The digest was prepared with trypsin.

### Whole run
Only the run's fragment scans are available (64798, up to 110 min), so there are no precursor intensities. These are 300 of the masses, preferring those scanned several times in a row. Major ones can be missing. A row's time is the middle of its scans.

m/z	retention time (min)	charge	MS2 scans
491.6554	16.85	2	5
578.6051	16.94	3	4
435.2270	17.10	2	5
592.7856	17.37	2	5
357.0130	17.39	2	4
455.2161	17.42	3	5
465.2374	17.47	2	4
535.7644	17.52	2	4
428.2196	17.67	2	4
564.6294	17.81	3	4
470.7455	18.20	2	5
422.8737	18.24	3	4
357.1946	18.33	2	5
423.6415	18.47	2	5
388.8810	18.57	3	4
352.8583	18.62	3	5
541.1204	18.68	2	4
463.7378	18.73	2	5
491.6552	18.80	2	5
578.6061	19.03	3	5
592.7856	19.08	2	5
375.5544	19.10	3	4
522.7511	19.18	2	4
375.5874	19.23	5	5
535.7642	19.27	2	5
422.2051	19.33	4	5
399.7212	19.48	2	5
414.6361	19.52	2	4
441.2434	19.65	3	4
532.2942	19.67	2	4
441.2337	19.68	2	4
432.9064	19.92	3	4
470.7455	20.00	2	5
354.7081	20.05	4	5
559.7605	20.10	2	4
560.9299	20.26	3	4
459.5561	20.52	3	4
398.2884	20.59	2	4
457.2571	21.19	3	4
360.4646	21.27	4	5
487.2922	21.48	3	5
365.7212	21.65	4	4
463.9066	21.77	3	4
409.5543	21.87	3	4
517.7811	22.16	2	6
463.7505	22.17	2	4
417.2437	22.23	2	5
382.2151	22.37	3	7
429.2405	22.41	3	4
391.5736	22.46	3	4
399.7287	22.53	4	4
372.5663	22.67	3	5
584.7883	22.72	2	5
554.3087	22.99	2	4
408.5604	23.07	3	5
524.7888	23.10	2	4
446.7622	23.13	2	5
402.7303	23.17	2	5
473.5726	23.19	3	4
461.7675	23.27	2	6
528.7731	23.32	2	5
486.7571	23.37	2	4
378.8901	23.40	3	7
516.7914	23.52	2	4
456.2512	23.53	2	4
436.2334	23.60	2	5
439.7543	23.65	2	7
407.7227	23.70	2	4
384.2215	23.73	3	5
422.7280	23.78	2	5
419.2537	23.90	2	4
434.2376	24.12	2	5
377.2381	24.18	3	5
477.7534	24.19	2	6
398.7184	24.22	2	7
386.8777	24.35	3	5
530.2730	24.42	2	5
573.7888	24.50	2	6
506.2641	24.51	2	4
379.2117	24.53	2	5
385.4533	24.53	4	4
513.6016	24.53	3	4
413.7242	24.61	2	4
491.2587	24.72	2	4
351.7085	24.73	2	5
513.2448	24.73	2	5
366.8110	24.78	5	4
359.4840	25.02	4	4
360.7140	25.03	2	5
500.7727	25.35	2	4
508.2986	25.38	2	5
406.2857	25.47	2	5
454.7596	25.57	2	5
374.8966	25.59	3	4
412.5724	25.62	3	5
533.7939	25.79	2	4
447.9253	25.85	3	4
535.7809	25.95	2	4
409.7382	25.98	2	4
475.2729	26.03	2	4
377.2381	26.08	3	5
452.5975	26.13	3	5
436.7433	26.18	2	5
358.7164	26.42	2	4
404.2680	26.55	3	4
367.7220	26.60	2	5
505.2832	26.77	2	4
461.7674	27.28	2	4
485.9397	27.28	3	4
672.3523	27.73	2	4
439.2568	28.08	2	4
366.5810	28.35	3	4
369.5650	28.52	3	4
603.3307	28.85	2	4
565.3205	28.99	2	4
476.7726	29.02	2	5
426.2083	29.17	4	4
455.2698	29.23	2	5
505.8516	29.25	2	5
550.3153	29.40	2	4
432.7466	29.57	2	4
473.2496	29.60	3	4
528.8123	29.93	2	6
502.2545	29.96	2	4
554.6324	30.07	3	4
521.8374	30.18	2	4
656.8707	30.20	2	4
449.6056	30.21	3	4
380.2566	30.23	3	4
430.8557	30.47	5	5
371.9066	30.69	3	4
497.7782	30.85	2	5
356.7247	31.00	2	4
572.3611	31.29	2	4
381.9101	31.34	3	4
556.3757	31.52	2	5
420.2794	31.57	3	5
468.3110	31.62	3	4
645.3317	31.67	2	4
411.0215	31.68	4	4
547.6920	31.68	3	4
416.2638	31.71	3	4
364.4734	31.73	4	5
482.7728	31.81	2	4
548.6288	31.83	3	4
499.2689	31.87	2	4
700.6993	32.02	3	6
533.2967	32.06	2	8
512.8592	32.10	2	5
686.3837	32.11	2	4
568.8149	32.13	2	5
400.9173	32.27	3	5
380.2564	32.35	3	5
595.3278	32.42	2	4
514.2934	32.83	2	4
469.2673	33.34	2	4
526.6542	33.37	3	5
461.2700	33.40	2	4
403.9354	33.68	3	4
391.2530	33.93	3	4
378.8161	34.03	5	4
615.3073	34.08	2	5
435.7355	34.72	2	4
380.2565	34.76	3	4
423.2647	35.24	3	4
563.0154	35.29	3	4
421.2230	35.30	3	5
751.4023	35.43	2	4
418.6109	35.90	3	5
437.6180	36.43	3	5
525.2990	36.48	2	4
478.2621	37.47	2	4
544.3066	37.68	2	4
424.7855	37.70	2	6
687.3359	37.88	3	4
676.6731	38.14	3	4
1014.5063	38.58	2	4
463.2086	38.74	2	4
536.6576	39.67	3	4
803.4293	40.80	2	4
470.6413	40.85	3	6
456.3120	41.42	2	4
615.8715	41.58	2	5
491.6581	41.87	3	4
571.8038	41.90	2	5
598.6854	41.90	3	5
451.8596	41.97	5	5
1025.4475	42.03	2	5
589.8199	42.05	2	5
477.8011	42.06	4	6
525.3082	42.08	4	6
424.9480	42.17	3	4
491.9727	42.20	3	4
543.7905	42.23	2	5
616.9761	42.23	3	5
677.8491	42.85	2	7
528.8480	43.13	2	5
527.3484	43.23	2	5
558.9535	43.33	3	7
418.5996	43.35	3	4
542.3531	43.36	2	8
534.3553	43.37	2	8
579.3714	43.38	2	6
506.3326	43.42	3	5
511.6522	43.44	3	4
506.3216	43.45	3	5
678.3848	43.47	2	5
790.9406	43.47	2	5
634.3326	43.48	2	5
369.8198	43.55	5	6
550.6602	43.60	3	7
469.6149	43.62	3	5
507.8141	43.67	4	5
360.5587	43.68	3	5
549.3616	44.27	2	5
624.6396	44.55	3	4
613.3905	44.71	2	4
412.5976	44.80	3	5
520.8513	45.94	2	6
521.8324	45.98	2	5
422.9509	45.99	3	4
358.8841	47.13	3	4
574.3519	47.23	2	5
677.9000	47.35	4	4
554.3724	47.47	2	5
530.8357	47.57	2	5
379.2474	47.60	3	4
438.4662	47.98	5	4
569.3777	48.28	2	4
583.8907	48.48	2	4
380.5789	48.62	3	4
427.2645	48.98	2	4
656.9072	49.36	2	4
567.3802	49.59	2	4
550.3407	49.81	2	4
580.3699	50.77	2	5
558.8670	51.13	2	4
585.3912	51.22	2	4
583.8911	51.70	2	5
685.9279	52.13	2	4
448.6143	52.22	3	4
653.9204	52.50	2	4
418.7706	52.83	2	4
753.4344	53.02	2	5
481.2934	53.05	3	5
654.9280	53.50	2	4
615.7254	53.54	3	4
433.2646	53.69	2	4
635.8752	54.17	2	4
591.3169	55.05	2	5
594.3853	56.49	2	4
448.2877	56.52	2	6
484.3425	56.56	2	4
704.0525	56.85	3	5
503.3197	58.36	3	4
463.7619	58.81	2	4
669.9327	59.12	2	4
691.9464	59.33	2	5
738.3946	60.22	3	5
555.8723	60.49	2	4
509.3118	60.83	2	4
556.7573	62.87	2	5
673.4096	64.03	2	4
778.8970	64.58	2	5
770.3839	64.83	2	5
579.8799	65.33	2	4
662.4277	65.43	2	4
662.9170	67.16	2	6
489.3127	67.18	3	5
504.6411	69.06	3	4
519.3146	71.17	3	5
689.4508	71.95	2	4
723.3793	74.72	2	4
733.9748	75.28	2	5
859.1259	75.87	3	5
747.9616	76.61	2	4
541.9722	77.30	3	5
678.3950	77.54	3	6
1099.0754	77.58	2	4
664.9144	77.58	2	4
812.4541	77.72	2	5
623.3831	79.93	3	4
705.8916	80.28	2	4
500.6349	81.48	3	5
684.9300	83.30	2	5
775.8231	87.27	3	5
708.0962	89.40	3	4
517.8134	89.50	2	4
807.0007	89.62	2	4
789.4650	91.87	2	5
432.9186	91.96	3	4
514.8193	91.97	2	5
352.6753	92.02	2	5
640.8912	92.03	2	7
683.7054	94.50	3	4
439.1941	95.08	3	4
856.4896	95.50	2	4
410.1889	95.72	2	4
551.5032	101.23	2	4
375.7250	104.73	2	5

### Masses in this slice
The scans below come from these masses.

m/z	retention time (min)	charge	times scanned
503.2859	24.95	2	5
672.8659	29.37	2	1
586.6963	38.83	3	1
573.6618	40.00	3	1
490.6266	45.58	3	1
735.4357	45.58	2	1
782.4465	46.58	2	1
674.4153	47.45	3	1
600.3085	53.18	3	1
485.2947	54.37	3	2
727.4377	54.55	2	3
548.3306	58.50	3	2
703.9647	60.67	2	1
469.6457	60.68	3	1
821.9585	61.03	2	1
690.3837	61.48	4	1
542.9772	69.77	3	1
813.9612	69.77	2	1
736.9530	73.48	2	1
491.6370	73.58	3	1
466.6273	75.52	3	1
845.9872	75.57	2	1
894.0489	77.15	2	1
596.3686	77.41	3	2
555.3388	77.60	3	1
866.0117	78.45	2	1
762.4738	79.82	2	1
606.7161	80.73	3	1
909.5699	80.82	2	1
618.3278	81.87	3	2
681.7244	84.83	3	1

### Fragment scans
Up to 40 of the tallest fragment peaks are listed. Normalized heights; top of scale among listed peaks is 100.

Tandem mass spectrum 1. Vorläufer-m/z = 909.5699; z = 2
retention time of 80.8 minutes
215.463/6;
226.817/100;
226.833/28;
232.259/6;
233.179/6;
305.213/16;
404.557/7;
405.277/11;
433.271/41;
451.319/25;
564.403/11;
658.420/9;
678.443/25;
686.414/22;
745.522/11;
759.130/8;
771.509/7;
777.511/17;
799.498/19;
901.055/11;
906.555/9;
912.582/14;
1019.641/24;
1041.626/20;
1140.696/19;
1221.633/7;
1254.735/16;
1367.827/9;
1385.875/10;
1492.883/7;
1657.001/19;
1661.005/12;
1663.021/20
Ranked matches: {"[TMTpro]-QGPVILEVNLK[TMTpro]": "confident"}
Marked peaks:
| m/z | ion |
|---|---|
| 305.213 | tag ion |
| 405.277 | a1 |
| 433.271 | b1 |
| 451.319 | y1 |
| 564.403 | y2 |
| 658.420 | a4 |
| 678.443 | y3 |
| 686.414 | b4 |
| 777.511 | y4 |
| 799.498 | b5 |
| 901.055 | parent-NH3++ |
| 906.555 | y5 |
| 912.582 | b6 |
| 1019.641 | y6 |
| 1041.626 | b7 |
| 1140.696 | b8 |
| 1254.735 | b9 |
| 1367.827 | b10 |
| 1385.875 | y10 |

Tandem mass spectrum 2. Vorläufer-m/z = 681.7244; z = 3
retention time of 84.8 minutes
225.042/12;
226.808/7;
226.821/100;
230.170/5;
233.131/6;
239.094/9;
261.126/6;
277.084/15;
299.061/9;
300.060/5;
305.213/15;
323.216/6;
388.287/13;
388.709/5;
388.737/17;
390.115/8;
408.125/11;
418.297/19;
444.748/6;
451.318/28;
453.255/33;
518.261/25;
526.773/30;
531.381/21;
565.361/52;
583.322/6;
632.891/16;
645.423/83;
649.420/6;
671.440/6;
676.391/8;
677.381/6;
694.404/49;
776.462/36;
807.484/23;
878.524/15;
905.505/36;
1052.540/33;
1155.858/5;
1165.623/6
Ranked matches: {"[TMTpro]-LLNMEM[Oxidation]LAIENK[TMTpro]": "probable"}
Marked peaks:
| m/z | ion |
|---|---|
| 233.131 | internal-M[Oxidation]L-CO |
| 261.126 | internal-M[Oxidation]L |
| 277.084 | internal-EM[Oxidation] |
| 305.213 | tag ion |
| 390.115 | internal-MEM[Oxidation]-H2O |
| 408.125 | internal-MEM[Oxidation] |
| 418.297 | b1 |
| 451.318 | y1 |
| 531.381 | b2 |
| 565.361 | y2 |
| 645.423 | b3 |
| 676.391 | y3-H2O |
| 677.381 | y3-NH3 |
| 694.404 | y3 |
| 776.462 | b4 |
| 807.484 | y4 |
| 878.524 | y5 |
| 905.505 | b5 |
| 1052.540 | b6 |
| 1165.623 | b7 |

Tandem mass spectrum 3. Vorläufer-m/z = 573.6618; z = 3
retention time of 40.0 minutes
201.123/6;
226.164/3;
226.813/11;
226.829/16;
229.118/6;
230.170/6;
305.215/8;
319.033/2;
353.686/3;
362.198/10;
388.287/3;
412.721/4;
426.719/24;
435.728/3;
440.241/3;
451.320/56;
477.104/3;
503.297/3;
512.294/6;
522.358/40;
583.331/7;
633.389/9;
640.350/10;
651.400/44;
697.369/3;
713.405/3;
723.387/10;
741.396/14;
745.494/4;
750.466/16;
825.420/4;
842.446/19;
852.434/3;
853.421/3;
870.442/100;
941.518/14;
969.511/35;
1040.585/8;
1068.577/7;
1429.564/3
Ranked matches: {"RIQNAGTEVVEAK[TMTpro]": "confident"}
Marked peaks:
| m/z | ion |
|---|---|
| 201.123 | internal-EV-CO |
| 226.164 | y1++ |
| 229.118 | internal-EV |
| 305.215 | tag ion |
| 362.198 | b7-H2O++ |
| 426.719 | b8-H2O++ |
| 435.728 | b8++ |
| 451.320 | y1 |
| 512.294 | b4 |
| 522.358 | y2 |
| 583.331 | b5 |
| 633.389 | y3-H2O |
| 640.350 | b6 |
| 651.400 | y3 |
| 713.405 | a7 |
| 723.387 | b7-H2O |
| 741.396 | b7 |
| 750.466 | y4 |
| 842.446 | a8 |
| 852.434 | b8-H2O |
| 853.421 | b8-NH3 |
| 870.442 | b8 |
| 941.518 | a9 |
| 969.511 | b9 |
| 1040.585 | a10 |
| 1068.577 | b10 |

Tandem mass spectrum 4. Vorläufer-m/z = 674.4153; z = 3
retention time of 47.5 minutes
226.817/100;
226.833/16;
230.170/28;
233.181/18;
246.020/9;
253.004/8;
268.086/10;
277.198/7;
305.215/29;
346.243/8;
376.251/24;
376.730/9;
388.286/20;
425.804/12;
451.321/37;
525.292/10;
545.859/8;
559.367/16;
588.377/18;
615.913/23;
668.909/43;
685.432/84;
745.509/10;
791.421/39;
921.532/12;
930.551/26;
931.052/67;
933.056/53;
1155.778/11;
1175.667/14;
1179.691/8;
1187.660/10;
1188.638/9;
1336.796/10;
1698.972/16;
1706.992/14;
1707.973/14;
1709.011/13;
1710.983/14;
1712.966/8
Ranked matches: {"[TMTpro]-ASNVDLK[TMTpro]PHK[TMTpro]": "confident"}
Marked peaks:
| m/z | ion |
|---|---|
| 305.215 | tag ion |
| 376.251 | b1 |
| 451.321 | y1 |
| 559.367 | y4++ |
| 588.377 | y2 |
| 615.913 | y5++ |
| 668.909 | b7++ |
| 685.432 | y3 |
| 791.421 | b5 |
| 1336.796 | b7 |

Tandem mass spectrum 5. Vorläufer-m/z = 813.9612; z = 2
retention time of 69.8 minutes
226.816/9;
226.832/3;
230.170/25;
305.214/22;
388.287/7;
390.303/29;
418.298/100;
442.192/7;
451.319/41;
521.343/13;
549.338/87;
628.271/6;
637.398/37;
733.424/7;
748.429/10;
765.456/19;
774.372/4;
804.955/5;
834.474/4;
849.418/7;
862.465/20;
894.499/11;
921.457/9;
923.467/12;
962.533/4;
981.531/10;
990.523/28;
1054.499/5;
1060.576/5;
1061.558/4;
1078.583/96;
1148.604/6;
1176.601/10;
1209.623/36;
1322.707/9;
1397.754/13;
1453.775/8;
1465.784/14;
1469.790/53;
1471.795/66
Ranked matches: {"[TMTpro]-LMPSEQWK[TMTpro]": "confident"}
Marked peaks:
| m/z | ion |
|---|---|
| 305.214 | tag ion |
| 390.303 | a1 |
| 418.298 | b1 |
| 442.192 | internal-PSEQ |
| 451.319 | y1 |
| 521.343 | a2 |
| 549.338 | b2 |
| 628.271 | internal-PSEQW |
| 637.398 | y2 |
| 733.424 | b4 |
| 748.429 | y3-NH3 |
| 765.456 | y3 |
| 804.955 | parent-H2O++ |
| 834.474 | a5 |
| 862.465 | b5 |
| 894.499 | y4 |
| 962.533 | a6 |
| 981.531 | y5 |
| 990.523 | b6 |
| 1060.576 | y6-H2O |
| 1061.558 | y6-NH3 |
| 1078.583 | y6 |
| 1148.604 | a7 |
| 1176.601 | b7 |
| 1209.623 | y7 |

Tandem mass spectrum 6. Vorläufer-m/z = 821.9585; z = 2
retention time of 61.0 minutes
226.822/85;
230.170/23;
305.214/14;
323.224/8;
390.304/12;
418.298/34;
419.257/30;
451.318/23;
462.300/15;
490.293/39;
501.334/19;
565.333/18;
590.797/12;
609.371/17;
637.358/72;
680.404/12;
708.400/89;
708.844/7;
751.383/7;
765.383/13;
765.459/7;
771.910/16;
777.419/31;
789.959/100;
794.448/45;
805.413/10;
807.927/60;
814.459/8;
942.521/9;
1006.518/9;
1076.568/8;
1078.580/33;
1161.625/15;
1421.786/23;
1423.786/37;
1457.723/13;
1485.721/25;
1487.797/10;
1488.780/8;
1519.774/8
Against scan 5, the neutral mass is about 15.99 Da heavier. Recurring here: that scan's b1, y1, y3 and y6. Moved by the same mass: that scan's b2 to 565.333, b6 to 1006.518.
Ranked matches: {"[TMTpro]-LM[Oxidation]PSEQWK[TMTpro]": "probable"}
Marked peaks:
| m/z | ion |
|---|---|
| 305.214 | tag ion |
| 390.304 | a1 |
| 418.298 | b1 |
| 451.318 | y1 |
| 501.334 | b2-CH4SO |
| 565.333 | b2 |
| 765.459 | y3 |
| 789.959 | parent-CH4SO++ |
| 814.459 | b5-CH4SO |
| 942.521 | b6-CH4SO |
| 1006.518 | b6 |
| 1078.580 | y6 |
| 1161.625 | y7-CH4SO |

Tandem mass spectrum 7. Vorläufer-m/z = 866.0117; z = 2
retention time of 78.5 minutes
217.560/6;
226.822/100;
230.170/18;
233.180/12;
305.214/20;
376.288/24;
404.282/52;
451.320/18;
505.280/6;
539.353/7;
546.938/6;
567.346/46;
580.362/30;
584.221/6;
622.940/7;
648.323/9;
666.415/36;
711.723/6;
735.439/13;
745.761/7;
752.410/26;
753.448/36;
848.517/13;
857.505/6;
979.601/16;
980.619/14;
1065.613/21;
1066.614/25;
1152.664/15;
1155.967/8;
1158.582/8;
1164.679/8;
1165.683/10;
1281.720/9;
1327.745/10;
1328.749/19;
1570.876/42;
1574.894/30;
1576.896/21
Ranked matches: {"[TMTpro]-VYVSILGDEK[TMTpro]": "confident"}
Marked peaks:
| m/z | ion |
|---|---|
| 305.214 | tag ion |
| 376.288 | a1 |
| 404.282 | b1 |
| 451.320 | y1 |
| 539.353 | a2 |
| 567.346 | b2 |
| 580.362 | y2 |
| 666.415 | b3 |
| 735.439 | b4-H2O |
| 752.410 | y4 |
| 753.448 | b4 |
| 848.517 | b5-H2O |
| 857.505 | parent-NH3++ |
| 1065.613 | y7 |
| 1066.614 | y7 13C |
| 1164.679 | y8 |
| 1165.683 | y8 13C |
| 1327.745 | y9 |

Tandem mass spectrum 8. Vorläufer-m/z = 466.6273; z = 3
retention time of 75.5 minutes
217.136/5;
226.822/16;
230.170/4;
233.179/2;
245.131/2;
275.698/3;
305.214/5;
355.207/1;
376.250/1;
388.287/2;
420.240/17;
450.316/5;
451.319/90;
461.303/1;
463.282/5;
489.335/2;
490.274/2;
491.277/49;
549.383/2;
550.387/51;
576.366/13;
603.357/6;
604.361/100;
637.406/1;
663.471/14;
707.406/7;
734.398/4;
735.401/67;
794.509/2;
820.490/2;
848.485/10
Ranked matches: {"[TMTpro]-DALMLVK[TMTpro]": "confident"}
Marked peaks:
| m/z | ion |
|---|---|
| 217.136 | internal-LM-CO |
| 245.131 | internal-LM |
| 275.698 | y2++ |
| 305.214 | tag ion |
| 420.240 | b1 |
| 451.319 | y1 |
| 463.282 | a2 |
| 491.277 | b2 |
| 550.387 | y2 |
| 576.366 | a3 |
| 604.361 | b3 |
| 663.471 | y3 |
| 707.406 | a4 |
| 735.401 | b4 |
| 794.509 | y4 |
| 820.490 | a5 |
| 848.485 | b5 |

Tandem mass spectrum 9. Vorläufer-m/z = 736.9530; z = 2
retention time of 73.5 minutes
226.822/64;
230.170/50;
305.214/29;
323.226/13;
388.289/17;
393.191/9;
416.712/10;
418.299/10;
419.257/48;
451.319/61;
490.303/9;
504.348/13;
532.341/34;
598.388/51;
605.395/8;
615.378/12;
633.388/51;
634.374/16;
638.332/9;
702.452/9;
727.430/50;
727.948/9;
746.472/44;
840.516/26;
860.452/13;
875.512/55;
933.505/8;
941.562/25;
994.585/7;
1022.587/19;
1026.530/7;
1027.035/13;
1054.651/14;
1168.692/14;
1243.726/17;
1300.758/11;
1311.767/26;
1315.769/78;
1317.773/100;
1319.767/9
Ranked matches: {"[TMTpro]-NLTIEFK[TMTpro]": "confident"}
Marked peaks:
| m/z | ion |
|---|---|
| 305.214 | tag ion |
| 419.257 | b1 |
| 451.319 | y1 |
| 504.348 | a2 |
| 532.341 | b2 |
| 598.388 | y2 |
| 605.395 | a3 |
| 615.378 | b3-H2O |
| 633.388 | b3 |
| 727.430 | y3 |
| 727.948 | parent-H2O++ |
| 746.472 | b4 |
| 840.516 | y4 |
| 875.512 | b5 |
| 941.562 | y5 |
| 994.585 | a6 |
| 1022.587 | b6 |
| 1054.651 | y6 |

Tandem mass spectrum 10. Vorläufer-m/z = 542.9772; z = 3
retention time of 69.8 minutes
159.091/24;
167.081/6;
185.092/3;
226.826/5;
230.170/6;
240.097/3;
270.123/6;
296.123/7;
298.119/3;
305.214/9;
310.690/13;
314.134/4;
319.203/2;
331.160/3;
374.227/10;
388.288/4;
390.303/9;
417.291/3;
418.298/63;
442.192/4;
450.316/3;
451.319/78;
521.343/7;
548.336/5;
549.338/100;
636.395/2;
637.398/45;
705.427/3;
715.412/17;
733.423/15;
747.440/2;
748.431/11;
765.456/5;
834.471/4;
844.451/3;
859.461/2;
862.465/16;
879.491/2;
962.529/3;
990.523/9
Same neutral mass as scan 5, at another charge and at about the same time. Recurring here: scan 5's b1, b2, b4, b5, b6, y1, y2 and y3.
Ranked matches: {"[TMTpro]-LMPSEQWK[TMTpro]": "confident"}
Marked peaks:
| m/z | ion |
|---|---|
| 159.091 | immonium W |
| 167.081 | internal-PS-H2O |
| 185.092 | internal-PS |
| 296.123 | internal-PSE-H2O |
| 305.214 | tag ion |
| 310.690 | y2-NH3++ |
| 314.134 | internal-PSE |
| 319.203 | y2++ |
| 390.303 | a1 |
| 418.298 | b1 |
| 442.192 | internal-PSEQ |
| 451.319 | y1 |
| 521.343 | a2 |
| 549.338 | b2 |
| 637.398 | y2 |
| 705.427 | a4 |
| 715.412 | b4-H2O |
| 733.423 | b4 |
| 748.431 | y3-NH3 |
| 765.456 | y3 |
| 834.471 | a5 |
| 844.451 | b5-H2O |
| 862.465 | b5 |
| 962.529 | a6 |
| 990.523 | b6 |

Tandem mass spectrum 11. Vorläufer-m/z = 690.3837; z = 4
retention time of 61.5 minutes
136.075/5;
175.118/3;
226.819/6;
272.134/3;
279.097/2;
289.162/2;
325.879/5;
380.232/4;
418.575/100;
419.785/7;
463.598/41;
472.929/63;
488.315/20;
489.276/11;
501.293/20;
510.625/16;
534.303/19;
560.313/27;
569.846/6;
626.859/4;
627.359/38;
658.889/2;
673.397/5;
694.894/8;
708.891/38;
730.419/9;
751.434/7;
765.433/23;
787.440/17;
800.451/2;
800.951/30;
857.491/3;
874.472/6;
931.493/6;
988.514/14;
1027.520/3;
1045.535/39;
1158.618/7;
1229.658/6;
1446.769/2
Ranked matches: {"[TMTpro]-TK[TMTpro]HYDYIAIGGGSGGIASINR": "confident"}
Marked peaks:
| m/z | ion |
|---|---|
| 136.075 | immonium Y |
| 175.118 | y1 |
| 272.134 | y2-NH3 |
| 279.097 | internal-YD |
| 289.162 | y2 |
| 325.879 | b3+++ |
| 380.232 | b4+++ |
| 418.575 | b5+++ |
| 419.785 | b2++ |
| 472.929 | b6+++ |
| 488.315 | b3++ |
| 489.276 | y4 |
| 510.625 | b7+++ |
| 534.303 | b8+++ |
| 560.313 | y5 |
| 569.846 | b4++ |
| 627.359 | b5++ |
| 673.397 | y6 |
| 708.891 | b6++ |
| 730.419 | y7 |
| 765.433 | b7++ |
| 787.440 | y8 |
| 800.951 | b8++ |
| 857.491 | b9++ |
| 874.472 | y9 |
| 931.493 | y10 |
| 988.514 | y11 |
| 1027.520 | y12-H2O |
| 1045.535 | y12 |
| 1158.618 | y13 |
| 1229.658 | y14 |

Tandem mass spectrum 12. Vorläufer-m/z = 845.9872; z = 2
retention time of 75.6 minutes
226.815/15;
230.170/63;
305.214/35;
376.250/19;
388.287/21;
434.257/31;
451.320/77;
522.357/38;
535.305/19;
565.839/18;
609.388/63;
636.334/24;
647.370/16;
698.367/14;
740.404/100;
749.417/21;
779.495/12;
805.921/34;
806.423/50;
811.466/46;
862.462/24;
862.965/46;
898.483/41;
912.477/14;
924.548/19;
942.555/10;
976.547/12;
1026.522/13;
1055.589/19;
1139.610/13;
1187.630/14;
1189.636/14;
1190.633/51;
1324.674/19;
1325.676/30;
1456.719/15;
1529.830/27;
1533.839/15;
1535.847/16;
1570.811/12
Ranked matches: {"[TMTpro]-AMELYNTLK[TMTpro]": "confident"}
Marked peaks:
| m/z | ion |
|---|---|
| 305.214 | tag ion |
| 376.250 | b1 |
| 451.320 | y1 |
| 636.334 | b3 |
| 749.417 | b4 |
| 779.495 | y4 |
| 912.477 | b5 |
| 924.548 | y5-H2O |
| 942.555 | y5 |
| 1026.522 | b6 |
Another precursor seems to contribute: [TMTpro]-ETYK[TMTpro]YADMLAMSAK[TMTpro], charge 3, m/z 845.46; its peaks: y2 522.357, b2 535.305, y3 609.388, b3 698.367, y5 811.466, y7 1055.589

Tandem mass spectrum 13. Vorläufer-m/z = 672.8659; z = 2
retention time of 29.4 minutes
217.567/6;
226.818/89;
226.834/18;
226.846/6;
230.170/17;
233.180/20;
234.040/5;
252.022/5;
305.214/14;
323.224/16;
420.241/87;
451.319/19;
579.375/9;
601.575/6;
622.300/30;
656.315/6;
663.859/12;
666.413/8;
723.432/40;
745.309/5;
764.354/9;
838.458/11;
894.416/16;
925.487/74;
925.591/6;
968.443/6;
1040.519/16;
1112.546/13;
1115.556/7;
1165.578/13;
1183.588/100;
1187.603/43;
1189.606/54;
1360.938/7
Ranked matches: {"[TMTpro]-DDGSSQK[TMTpro]": "unlikely"}
Marked peaks:
| m/z | ion |
|---|---|
| 305.214 | tag ion |
| 420.241 | b1 |
| 451.319 | y1 |
| 579.375 | y2 |
| 663.859 | parent-H2O++ |
| 666.413 | y3 |
| 894.416 | b6 |
| 925.487 | y6 |

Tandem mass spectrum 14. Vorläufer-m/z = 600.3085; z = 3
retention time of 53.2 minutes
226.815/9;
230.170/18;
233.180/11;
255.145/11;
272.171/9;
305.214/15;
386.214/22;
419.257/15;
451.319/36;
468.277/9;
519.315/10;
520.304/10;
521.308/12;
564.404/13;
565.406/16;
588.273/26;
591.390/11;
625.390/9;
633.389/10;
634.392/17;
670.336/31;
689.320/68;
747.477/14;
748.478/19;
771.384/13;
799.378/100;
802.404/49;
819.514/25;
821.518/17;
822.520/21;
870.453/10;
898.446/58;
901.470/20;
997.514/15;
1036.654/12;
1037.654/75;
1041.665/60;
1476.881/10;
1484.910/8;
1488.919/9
Ranked matches: {"[TMTpro]-YSDEVVITSDNPR": "confident"}
Marked peaks:
| m/z | ion |
|---|---|
| 255.145 | y2-NH3 |
| 272.171 | y2 |
| 305.214 | tag ion |
| 386.214 | y3 |
| 468.277 | b1 |
| 588.273 | y5 |
| 670.336 | b3 |
| 689.320 | y6 |
| 771.384 | a4 |
| 799.378 | b4 |
| 802.404 | y7 |
| 870.453 | a5 |
| 898.446 | b5 |
| 901.470 | y8 |
| 997.514 | b6 |

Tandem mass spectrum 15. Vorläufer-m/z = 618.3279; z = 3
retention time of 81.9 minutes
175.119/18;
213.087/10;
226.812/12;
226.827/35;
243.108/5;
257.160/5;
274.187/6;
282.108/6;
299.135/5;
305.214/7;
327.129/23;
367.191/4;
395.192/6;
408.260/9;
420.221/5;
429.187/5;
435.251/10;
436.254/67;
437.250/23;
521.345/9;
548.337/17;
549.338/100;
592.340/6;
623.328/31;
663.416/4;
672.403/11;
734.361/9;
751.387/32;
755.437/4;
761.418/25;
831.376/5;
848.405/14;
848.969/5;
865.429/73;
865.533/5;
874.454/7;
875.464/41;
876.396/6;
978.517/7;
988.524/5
Ranked matches: {"[TMTpro]-MLPDNINQWYVR": "confident"}
Marked peaks:
| m/z | ion |
|---|---|
| 175.119 | y1 |
| 213.087 | internal-PD |
| 243.108 | internal-NQ |
| 257.160 | y2-NH3 |
| 274.187 | y2 |
| 305.214 | tag ion |
| 327.129 | internal-PDN |
| 408.260 | a1 |
| 420.221 | y3-NH3 |
| 429.187 | internal-NQW |
| 436.254 | b1 |
| 437.250 | y3 |
| 521.345 | a2 |
| 549.338 | b2 |
| 623.328 | y4 |
| 734.361 | y5-NH3 |
| 751.387 | y5 |
| 761.418 | b4 |
| 848.405 | y6-NH3 |
| 865.429 | y6 |
| 875.464 | b5 |
| 978.517 | y7 |

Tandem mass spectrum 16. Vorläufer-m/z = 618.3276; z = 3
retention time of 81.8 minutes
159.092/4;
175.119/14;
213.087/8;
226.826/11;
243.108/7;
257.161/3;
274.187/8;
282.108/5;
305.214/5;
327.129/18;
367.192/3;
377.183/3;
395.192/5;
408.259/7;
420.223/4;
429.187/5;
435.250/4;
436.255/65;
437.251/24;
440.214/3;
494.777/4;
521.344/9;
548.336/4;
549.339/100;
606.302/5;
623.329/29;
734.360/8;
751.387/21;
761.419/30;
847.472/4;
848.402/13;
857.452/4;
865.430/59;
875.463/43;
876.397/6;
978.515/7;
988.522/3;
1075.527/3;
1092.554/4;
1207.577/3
Same precursor as scan 15 and at about the same time. Recurring here: that scan's b5, y1, y2, y3, y4, y5, y6 and y7.
Ranked matches: {"[TMTpro]-MLPDNINQWYVR": "confident"}
Marked peaks:
| m/z | ion |
|---|---|
| 159.092 | immonium W |
| 175.119 | y1 |
| 213.087 | internal-PD |
| 243.108 | internal-NQ |
| 257.161 | y2-NH3 |
| 274.187 | y2 |
| 305.214 | tag ion |
| 327.129 | internal-PDN |
| 408.259 | a1 |
| 420.223 | y3-NH3 |
| 429.187 | internal-NQW |
| 436.255 | b1 |
| 437.251 | y3 |
| 440.214 | internal-LPDN |
| 521.344 | a2 |
| 549.339 | b2 |
| 606.302 | y4-NH3 |
| 623.329 | y4 |
| 734.360 | y5-NH3 |
| 751.387 | y5 |
| 761.419 | b4 |
| 848.402 | y6-NH3 |
| 857.452 | b5-H2O |
| 865.430 | y6 |
| 875.463 | b5 |
| 978.515 | y7 |
| 1075.527 | y8-NH3 |
| 1092.554 | y8 |
| 1207.577 | y9 |

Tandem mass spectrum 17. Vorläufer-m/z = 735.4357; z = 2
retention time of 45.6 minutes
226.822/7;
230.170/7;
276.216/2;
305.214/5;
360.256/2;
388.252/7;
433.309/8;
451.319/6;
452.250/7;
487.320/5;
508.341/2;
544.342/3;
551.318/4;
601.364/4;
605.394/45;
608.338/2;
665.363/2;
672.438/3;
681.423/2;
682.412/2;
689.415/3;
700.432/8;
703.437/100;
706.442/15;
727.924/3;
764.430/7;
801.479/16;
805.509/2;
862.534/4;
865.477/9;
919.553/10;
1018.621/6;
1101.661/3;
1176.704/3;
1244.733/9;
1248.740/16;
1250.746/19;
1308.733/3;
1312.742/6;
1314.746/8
Ranked matches: {"[TMTpro]-M[Oxidation]VGGVTPGK[TMTpro]": "confident"}
Marked peaks:
| m/z | ion |
|---|---|
| 305.214 | tag ion |
| 433.309 | y1-H2O |
| 451.319 | y1 |
| 452.250 | b1 |
| 487.320 | b2-CH4SO |
| 508.341 | y2 |
| 544.342 | b3-CH4SO |
| 551.318 | b2 |
| 601.364 | b4-CH4SO |
| 605.394 | y3 |
| 608.338 | b3 |
| 665.363 | b4 |
| 689.415 | y4-NH3 |
| 700.432 | b5-CH4SO |
| 703.437 | parent-CH4SO++ |
| 706.442 | y4 |
| 764.430 | b5 |
| 801.479 | b6-CH4SO |
| 805.509 | y5 |
| 862.534 | y6 |
| 865.477 | b6 |
| 919.553 | y7 |
| 1018.621 | y8 |

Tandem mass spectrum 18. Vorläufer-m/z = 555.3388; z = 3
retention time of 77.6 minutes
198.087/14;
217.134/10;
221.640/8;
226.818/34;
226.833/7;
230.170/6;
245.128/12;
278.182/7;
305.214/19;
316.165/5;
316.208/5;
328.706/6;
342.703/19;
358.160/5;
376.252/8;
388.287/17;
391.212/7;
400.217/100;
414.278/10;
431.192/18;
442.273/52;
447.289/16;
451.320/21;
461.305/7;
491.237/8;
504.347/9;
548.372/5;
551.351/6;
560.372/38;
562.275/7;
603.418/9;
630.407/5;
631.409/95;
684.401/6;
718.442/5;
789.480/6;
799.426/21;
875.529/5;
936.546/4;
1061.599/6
Ranked matches: no reliable match

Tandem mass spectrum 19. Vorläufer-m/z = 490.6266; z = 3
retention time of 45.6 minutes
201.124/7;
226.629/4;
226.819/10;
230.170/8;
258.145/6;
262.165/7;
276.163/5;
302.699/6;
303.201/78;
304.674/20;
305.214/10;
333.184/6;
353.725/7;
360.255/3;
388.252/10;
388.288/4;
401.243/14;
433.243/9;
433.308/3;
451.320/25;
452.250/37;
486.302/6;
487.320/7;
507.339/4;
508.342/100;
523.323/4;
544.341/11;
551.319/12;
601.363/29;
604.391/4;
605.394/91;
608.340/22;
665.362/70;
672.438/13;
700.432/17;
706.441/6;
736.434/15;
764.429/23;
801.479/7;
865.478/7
Same neutral mass as scan 17, in a different charge state and at about the same time. The peaks in common include scan 17's b3, b4, b5, b6, y1, y2, y3 and y4.
Ranked matches: {"[TMTpro]-M[Oxidation]VGGVTPGK[TMTpro]": "confident"}
Marked peaks:
| m/z | ion |
|---|---|
| 201.124 | internal-VT |
| 258.145 | internal-GVT |
| 303.201 | y3++ |
| 305.214 | tag ion |
| 353.725 | y4++ |
| 433.308 | y1-H2O |
| 451.320 | y1 |
| 452.250 | b1 |
| 487.320 | b2-CH4SO |
| 508.342 | y2 |
| 523.323 | a2 |
| 544.341 | b3-CH4SO |
| 551.319 | b2 |
| 601.363 | b4-CH4SO |
| 605.394 | y3 |
| 608.340 | b3 |
| 665.362 | b4 |
| 700.432 | b5-CH4SO |
| 706.441 | y4 |
| 736.434 | a5 |
| 764.429 | b5 |
| 801.479 | b6-CH4SO |
| 865.478 | b6 |

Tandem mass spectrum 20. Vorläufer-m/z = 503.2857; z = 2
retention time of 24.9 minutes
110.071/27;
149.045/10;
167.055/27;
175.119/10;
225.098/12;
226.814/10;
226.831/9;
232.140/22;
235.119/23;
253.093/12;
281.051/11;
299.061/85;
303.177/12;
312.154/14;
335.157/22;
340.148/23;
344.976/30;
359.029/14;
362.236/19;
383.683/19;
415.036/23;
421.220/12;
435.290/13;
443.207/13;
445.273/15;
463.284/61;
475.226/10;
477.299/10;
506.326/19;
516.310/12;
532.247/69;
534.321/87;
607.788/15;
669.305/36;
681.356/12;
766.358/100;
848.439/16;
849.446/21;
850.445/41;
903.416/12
Ranked matches: unknown
A peptide near this m/z would explain some peaks: [TMTpro]-GTAM[Oxidation]NPVDHPHGGGEGR, charge 4, m/z 503.00; its peaks: y1 175.119, y2 232.140, b2 463.284, y5 475.226, y6 532.247, b3 534.321, y7 669.305, b4 681.356, y8 766.358, y9 903.416

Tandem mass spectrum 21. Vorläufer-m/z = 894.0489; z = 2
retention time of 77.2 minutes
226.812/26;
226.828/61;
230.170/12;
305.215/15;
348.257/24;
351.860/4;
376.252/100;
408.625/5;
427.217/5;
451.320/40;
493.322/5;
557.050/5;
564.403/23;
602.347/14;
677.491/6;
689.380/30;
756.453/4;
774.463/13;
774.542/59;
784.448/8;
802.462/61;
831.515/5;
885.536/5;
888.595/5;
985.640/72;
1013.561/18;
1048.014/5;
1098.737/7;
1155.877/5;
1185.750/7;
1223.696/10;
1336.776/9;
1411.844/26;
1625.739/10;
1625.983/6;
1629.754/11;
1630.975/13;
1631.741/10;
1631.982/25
Ranked matches: {"[TMTpro]-APESLPNPLLK[TMTpro]": "confident"}
Marked peaks:
| m/z | ion |
|---|---|
| 305.215 | tag ion |
| 348.257 | a1 |
| 376.252 | b1 |
| 427.217 | internal-PESL |
| 451.320 | y1 |
| 493.322 | y6++ |
| 564.403 | y2 |
| 602.347 | b3 |
| 677.491 | y3 |
| 689.380 | b4 |
| 774.463 | a5 |
| 774.542 | y4 |
| 784.448 | b5-H2O |
| 802.462 | b5 |
| 885.536 | parent-NH3++ |
| 888.595 | y5 |
| 985.640 | y6 |
| 1013.561 | b7 |
| 1185.750 | y8 |
| 1223.696 | b9 |
| 1336.776 | b10 |
| 1411.844 | y10 |

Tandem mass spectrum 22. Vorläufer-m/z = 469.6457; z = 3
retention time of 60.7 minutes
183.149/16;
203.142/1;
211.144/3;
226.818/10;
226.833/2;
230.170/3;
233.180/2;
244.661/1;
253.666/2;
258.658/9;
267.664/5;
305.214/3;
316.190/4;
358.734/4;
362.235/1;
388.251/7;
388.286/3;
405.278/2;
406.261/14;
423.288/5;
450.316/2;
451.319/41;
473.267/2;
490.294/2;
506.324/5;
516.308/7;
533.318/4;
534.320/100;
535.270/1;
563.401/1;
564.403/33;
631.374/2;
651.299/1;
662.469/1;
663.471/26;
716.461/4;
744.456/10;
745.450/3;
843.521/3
Ranked matches: {"[TMTpro]-TQPIVIK[TMTpro]": "confident"}
Marked peaks:
| m/z | ion |
|---|---|
| 183.149 | internal-PI-CO |
| 211.144 | internal-PI |
| 305.214 | tag ion |
| 406.261 | b1 |
| 451.319 | y1 |
| 506.324 | a2 |
| 516.308 | b2-H2O |
| 534.320 | b2 |
| 564.403 | y2 |
| 631.374 | b3 |
| 663.471 | y3 |
| 716.461 | a4 |
| 744.456 | b4 |
| 843.521 | b5 |

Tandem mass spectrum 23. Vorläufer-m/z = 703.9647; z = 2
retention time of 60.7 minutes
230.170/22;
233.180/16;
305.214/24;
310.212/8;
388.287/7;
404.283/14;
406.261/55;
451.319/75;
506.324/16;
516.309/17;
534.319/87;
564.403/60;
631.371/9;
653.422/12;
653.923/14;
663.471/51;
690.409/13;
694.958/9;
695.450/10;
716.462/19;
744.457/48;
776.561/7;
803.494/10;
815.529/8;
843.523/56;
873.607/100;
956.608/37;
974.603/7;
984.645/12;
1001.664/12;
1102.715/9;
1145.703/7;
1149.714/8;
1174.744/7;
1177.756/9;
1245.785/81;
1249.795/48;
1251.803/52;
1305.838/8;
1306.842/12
Same neutral mass as scan 22, in a different charge state and at about the same time. Shared peaks include scan 22's b1, b2, b3, b4, b5, y1, y2 and y3.
Ranked matches: {"[TMTpro]-TQPIVIK[TMTpro]": "confident"}
Marked peaks:
| m/z | ion |
|---|---|
| 305.214 | tag ion |
| 310.212 | internal-PIV |
| 406.261 | b1 |
| 451.319 | y1 |
| 506.324 | a2 |
| 516.309 | b2-H2O |
| 534.319 | b2 |
| 564.403 | y2 |
| 631.371 | b3 |
| 663.471 | y3 |
| 694.958 | parent-H2O++ |
| 695.450 | parent-NH3++ |
| 716.462 | a4 |
| 744.457 | b4 |
| 776.561 | y4 |
| 815.529 | a5 |
| 843.523 | b5 |
| 873.607 | y5 |
| 956.608 | b6 |
| 984.645 | y6-NH3 |
| 1001.664 | y6 |

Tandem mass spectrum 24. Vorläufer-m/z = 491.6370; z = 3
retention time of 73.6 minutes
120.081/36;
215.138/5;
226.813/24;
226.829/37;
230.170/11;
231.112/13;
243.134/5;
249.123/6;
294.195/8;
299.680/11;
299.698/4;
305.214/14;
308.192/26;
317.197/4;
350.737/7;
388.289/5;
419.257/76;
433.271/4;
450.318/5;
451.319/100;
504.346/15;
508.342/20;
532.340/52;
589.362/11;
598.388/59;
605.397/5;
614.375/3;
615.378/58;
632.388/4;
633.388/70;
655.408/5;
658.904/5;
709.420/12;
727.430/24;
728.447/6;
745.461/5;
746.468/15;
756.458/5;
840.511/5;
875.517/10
Same neutral mass as scan 9, in a different charge state and at about the same time. Shared peaks include scan 9's b2, b3, b4, b5, y1, y2, y3 and y4.
Ranked matches: {"[TMTpro]-NLTIEFK[TMTpro]": "confident"}
Marked peaks:
| m/z | ion |
|---|---|
| 120.081 | immonium F |
| 215.138 | internal-LT |
| 243.134 | internal-IE |
| 299.698 | y2++ |
| 305.214 | tag ion |
| 419.257 | b1 |
| 451.319 | y1 |
| 504.346 | a2 |
| 532.340 | b2 |
| 598.388 | y2 |
| 605.397 | a3 |
| 615.378 | b3-H2O |
| 633.388 | b3 |
| 709.420 | y3-H2O |
| 727.430 | y3 |
| 746.468 | b4 |
| 840.511 | y4 |
| 875.517 | b5 |

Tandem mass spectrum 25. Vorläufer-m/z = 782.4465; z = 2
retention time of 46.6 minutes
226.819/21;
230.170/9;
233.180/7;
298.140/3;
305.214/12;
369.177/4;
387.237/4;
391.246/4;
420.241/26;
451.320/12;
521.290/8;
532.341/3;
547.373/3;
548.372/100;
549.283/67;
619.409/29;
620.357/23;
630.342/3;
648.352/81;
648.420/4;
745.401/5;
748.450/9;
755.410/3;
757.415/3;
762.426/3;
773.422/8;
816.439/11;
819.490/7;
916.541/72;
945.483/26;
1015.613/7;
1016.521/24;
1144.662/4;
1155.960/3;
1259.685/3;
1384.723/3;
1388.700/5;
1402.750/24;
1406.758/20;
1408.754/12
Ranked matches: {"[TMTpro]-DEVPAEAPK[TMTpro]": "confident"}
Marked peaks:
| m/z | ion |
|---|---|
| 298.140 | internal-PAE |
| 305.214 | tag ion |
| 369.177 | internal-PAEA |
| 420.241 | b1 |
| 451.320 | y1 |
| 521.290 | a2 |
| 548.372 | y2 |
| 549.283 | b2 |
| 619.409 | y3 |
| 620.357 | a3 |
| 630.342 | b3-H2O |
| 648.352 | b3 |
| 745.401 | b4 |
| 748.450 | y4 |
| 816.439 | b5 |
| 819.490 | y5 |
| 916.541 | y6 |
| 945.483 | b6 |
| 1015.613 | y7 |
| 1016.521 | b7 |
| 1144.662 | y8 |

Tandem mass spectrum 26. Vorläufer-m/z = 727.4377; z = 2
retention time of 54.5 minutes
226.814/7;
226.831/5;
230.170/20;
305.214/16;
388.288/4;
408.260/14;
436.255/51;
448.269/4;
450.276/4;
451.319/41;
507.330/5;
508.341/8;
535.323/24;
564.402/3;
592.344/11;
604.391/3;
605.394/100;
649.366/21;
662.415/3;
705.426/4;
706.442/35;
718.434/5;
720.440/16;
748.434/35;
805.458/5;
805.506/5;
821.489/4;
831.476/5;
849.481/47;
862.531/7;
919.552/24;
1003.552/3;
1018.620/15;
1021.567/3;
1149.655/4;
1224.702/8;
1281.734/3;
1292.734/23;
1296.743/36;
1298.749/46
Relative to scan 17, the neutral mass is about 16.00 Da lighter. Shared peaks include that scan's y1, y2, y3, y4, y5, y6, y7 and y8. Moved by the same mass: scan 17's b1 to 436.255, b2 to 535.323, b3 to 592.344, b4 to 649.366, b5 to 748.434.
Ranked matches: {"[TMTpro]-MVGGVTPGK[TMTpro]": "confident"}
Marked peaks:
| m/z | ion |
|---|---|
| 305.214 | tag ion |
| 408.260 | a1 |
| 436.255 | b1 |
| 451.319 | y1 |
| 507.330 | a2 |
| 508.341 | y2 |
| 535.323 | b2 |
| 592.344 | b3 |
| 605.394 | y3 |
| 649.366 | b4 |
| 706.442 | y4 |
| 718.434 | parent-H2O++ |
| 720.440 | a5 |
| 748.434 | b5 |
| 805.506 | y5 |
| 821.489 | a6 |
| 831.476 | b6-H2O |
| 849.481 | b6 |
| 862.531 | y6 |
| 919.552 | y7 |
| 1003.552 | b8 |
| 1018.620 | y8 |

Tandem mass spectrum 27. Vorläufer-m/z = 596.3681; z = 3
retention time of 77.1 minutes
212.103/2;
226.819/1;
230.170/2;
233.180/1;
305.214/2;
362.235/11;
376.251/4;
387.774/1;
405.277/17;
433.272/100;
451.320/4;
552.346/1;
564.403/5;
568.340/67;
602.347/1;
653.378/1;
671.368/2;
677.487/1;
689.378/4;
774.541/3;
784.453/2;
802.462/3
Same neutral mass as scan 21, in a different charge state and at about the same time. Recurring here: scan 21's b1, b3, b4, b5, y1, y2, y3 and y4.
Ranked matches: {"[TMTpro]-APESLPNPLLK[TMTpro]": "probable"}
Marked peaks:
| m/z | ion |
|---|---|
| 305.214 | tag ion |
| 376.251 | b1 |
| 387.774 | y4++ |
| 451.320 | y1 |
| 564.403 | y2 |
| 602.347 | b3 |
| 671.368 | b4-H2O |
| 677.487 | y3 |
| 689.378 | b4 |
| 774.541 | y4 |
| 784.453 | b5-H2O |
| 802.462 | b5 |

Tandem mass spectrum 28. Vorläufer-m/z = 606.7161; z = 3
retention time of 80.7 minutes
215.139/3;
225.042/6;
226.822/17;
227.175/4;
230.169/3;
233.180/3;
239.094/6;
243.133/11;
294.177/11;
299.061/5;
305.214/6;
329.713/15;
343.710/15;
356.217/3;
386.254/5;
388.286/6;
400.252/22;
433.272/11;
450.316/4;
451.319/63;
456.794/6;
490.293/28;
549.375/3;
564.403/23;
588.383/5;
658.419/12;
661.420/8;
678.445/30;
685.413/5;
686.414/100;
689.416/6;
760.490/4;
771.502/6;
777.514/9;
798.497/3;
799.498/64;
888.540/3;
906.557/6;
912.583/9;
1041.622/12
Same neutral mass as scan 1, at another charge and at about the same time. Recurring here: scan 1's b5, b6, b7, y1, y2, y3, y4 and y5.
Ranked matches: {"[TMTpro]-QGPVILEVNLK[TMTpro]": "confident"}
Marked peaks:
| m/z | ion |
|---|---|
| 215.139 | internal-LE-CO |
| 227.175 | internal-IL |
| 243.133 | internal-LE |
| 305.214 | tag ion |
| 356.217 | internal-ILE |
| 433.272 | b1 |
| 451.319 | y1 |
| 490.293 | b2 |
| 564.403 | y2 |
| 658.419 | a4 |
| 661.420 | y3-NH3 |
| 678.445 | y3 |
| 686.414 | b4 |
| 760.490 | y4-NH3 |
| 771.502 | a5 |
| 777.514 | y4 |
| 799.498 | b5 |
| 888.540 | y5-H2O |
| 906.557 | y5 |
| 912.583 | b6 |
| 1041.622 | b7 |

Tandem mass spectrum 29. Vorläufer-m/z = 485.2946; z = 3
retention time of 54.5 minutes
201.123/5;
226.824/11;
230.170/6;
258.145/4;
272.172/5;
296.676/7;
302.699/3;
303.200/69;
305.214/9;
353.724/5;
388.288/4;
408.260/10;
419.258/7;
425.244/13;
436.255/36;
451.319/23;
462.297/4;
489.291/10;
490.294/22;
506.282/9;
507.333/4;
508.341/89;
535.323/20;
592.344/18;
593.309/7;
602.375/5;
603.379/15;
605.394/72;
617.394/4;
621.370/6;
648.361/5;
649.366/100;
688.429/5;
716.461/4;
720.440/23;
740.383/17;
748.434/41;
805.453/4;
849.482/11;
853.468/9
The same neutral mass as scan 26, in a different charge state and at about the same time. Shared peaks include scan 26's b2, b3, b4, b5, b6, y1, y2 and y3.
Ranked matches: {"[TMTpro]-MVGGVTPGK[TMTpro]": "confident"}
Marked peaks:
| m/z | ion |
|---|---|
| 201.123 | internal-VT |
| 258.145 | internal-GVT |
| 303.200 | y3++ |
| 305.214 | tag ion |
| 353.724 | y4++ |
| 408.260 | a1 |
| 436.255 | b1 |
| 451.319 | y1 |
| 507.333 | a2 |
| 508.341 | y2 |
| 535.323 | b2 |
| 592.344 | b3 |
| 605.394 | y3 |
| 621.370 | a4 |
| 649.366 | b4 |
| 688.429 | y4-H2O |
| 720.440 | a5 |
| 748.434 | b5 |
| 849.482 | b6 |
Another precursor seems to contribute: [TMTpro]-NAIIFSPHPR, charge 3, m/z 485.95; its peaks: y2 272.172, b2 490.294, y4 506.282, b3 603.379, b4 716.461, y6 740.383, y7 853.468

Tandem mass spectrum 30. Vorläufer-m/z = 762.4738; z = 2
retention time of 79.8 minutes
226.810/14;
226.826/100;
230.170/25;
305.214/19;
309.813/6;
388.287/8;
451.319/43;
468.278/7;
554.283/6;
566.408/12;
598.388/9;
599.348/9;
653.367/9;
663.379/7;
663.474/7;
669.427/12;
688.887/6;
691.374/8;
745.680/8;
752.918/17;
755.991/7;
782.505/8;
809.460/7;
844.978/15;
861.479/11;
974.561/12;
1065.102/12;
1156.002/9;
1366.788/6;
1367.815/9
Ranked matches: unidentified

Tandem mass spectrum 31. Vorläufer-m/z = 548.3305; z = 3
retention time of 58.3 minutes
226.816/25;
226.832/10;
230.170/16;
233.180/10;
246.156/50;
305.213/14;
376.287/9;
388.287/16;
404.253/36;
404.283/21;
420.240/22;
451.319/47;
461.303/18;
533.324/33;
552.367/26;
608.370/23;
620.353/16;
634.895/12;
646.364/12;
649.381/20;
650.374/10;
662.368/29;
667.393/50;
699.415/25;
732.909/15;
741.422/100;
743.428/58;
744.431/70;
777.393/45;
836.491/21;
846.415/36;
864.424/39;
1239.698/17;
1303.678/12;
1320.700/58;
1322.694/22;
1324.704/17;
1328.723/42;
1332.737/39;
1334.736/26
Ranked matches: {"[TMTpro]-VGFIDK[TMTpro]EAR": "confident"}
Marked peaks:
| m/z | ion |
|---|---|
| 246.156 | y2 |
| 305.213 | tag ion |
| 376.287 | a1 |
| 404.253 | y4++ |
| 404.283 | b1 |
| 461.303 | b2 |
| 608.370 | b3 |
| 620.353 | y8++ |
| 634.895 | b6++ |
| 699.415 | b7++ |
| 1239.698 | y8 |

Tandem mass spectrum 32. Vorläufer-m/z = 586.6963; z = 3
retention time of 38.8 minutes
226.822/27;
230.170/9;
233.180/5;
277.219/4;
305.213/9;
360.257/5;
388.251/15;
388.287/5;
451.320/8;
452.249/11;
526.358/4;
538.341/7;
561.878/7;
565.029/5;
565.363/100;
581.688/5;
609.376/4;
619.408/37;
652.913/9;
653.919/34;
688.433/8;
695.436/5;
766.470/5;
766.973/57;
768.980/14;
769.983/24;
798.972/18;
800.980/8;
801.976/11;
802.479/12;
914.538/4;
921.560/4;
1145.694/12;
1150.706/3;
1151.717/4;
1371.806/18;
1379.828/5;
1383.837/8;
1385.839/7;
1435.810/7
Ranked matches: {"[TMTpro]-M[Oxidation]PSAK[TMTpro]PAK[TMTpro]": "confident"}
Marked peaks:
| m/z | ion |
|---|---|
| 305.213 | tag ion |
| 451.320 | y1 |
| 452.249 | b1 |
| 526.358 | y4++ |
| 561.878 | y5++ |
| 565.363 | parent-CH4SO+++ |
| 619.408 | y3 |
| 653.919 | y7++ |

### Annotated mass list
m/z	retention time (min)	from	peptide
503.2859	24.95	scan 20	not assigned
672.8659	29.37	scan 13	[TMTpro]-DDGSSQK[TMTpro] (only a guess)
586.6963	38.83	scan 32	[TMTpro]-M[Oxidation]PSAK[TMTpro]PAK[TMTpro]
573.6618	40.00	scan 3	RIQNAGTEVVEAK[TMTpro]
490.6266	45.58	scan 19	[TMTpro]-M[Oxidation]VGGVTPGK[TMTpro]
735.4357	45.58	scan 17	[TMTpro]-M[Oxidation]VGGVTPGK[TMTpro]
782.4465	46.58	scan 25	[TMTpro]-DEVPAEAPK[TMTpro]
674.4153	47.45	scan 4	[TMTpro]-ASNVDLK[TMTpro]PHK[TMTpro]
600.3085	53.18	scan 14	[TMTpro]-YSDEVVITSDNPR
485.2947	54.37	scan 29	[TMTpro]-MVGGVTPGK[TMTpro]
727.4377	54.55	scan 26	[TMTpro]-MVGGVTPGK[TMTpro]
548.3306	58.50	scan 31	[TMTpro]-VGFIDK[TMTpro]EAR
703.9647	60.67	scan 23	[TMTpro]-TQPIVIK[TMTpro]
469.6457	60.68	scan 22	[TMTpro]-TQPIVIK[TMTpro]
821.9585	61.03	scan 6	[TMTpro]-LM[Oxidation]PSEQWK[TMTpro]
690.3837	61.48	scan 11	[TMTpro]-TK[TMTpro]HYDYIAIGGGSGGIASINR
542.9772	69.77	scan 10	[TMTpro]-LMPSEQWK[TMTpro]
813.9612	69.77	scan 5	[TMTpro]-LMPSEQWK[TMTpro]
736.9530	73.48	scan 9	[TMTpro]-NLTIEFK[TMTpro]
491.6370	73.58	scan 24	[TMTpro]-NLTIEFK[TMTpro]
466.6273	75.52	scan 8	[TMTpro]-DALMLVK[TMTpro]
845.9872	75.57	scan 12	[TMTpro]-AMELYNTLK[TMTpro]
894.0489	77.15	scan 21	[TMTpro]-APESLPNPLLK[TMTpro]
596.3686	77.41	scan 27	[TMTpro]-APESLPNPLLK[TMTpro]
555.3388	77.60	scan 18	not assigned
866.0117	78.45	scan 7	[TMTpro]-VYVSILGDEK[TMTpro]
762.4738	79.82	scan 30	not assigned
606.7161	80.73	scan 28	[TMTpro]-QGPVILEVNLK[TMTpro]
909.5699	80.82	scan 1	[TMTpro]-QGPVILEVNLK[TMTpro]
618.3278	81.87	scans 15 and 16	[TMTpro]-MLPDNINQWYVR
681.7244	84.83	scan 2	[TMTpro]-LLNMEM[Oxidation]LAIENK[TMTpro]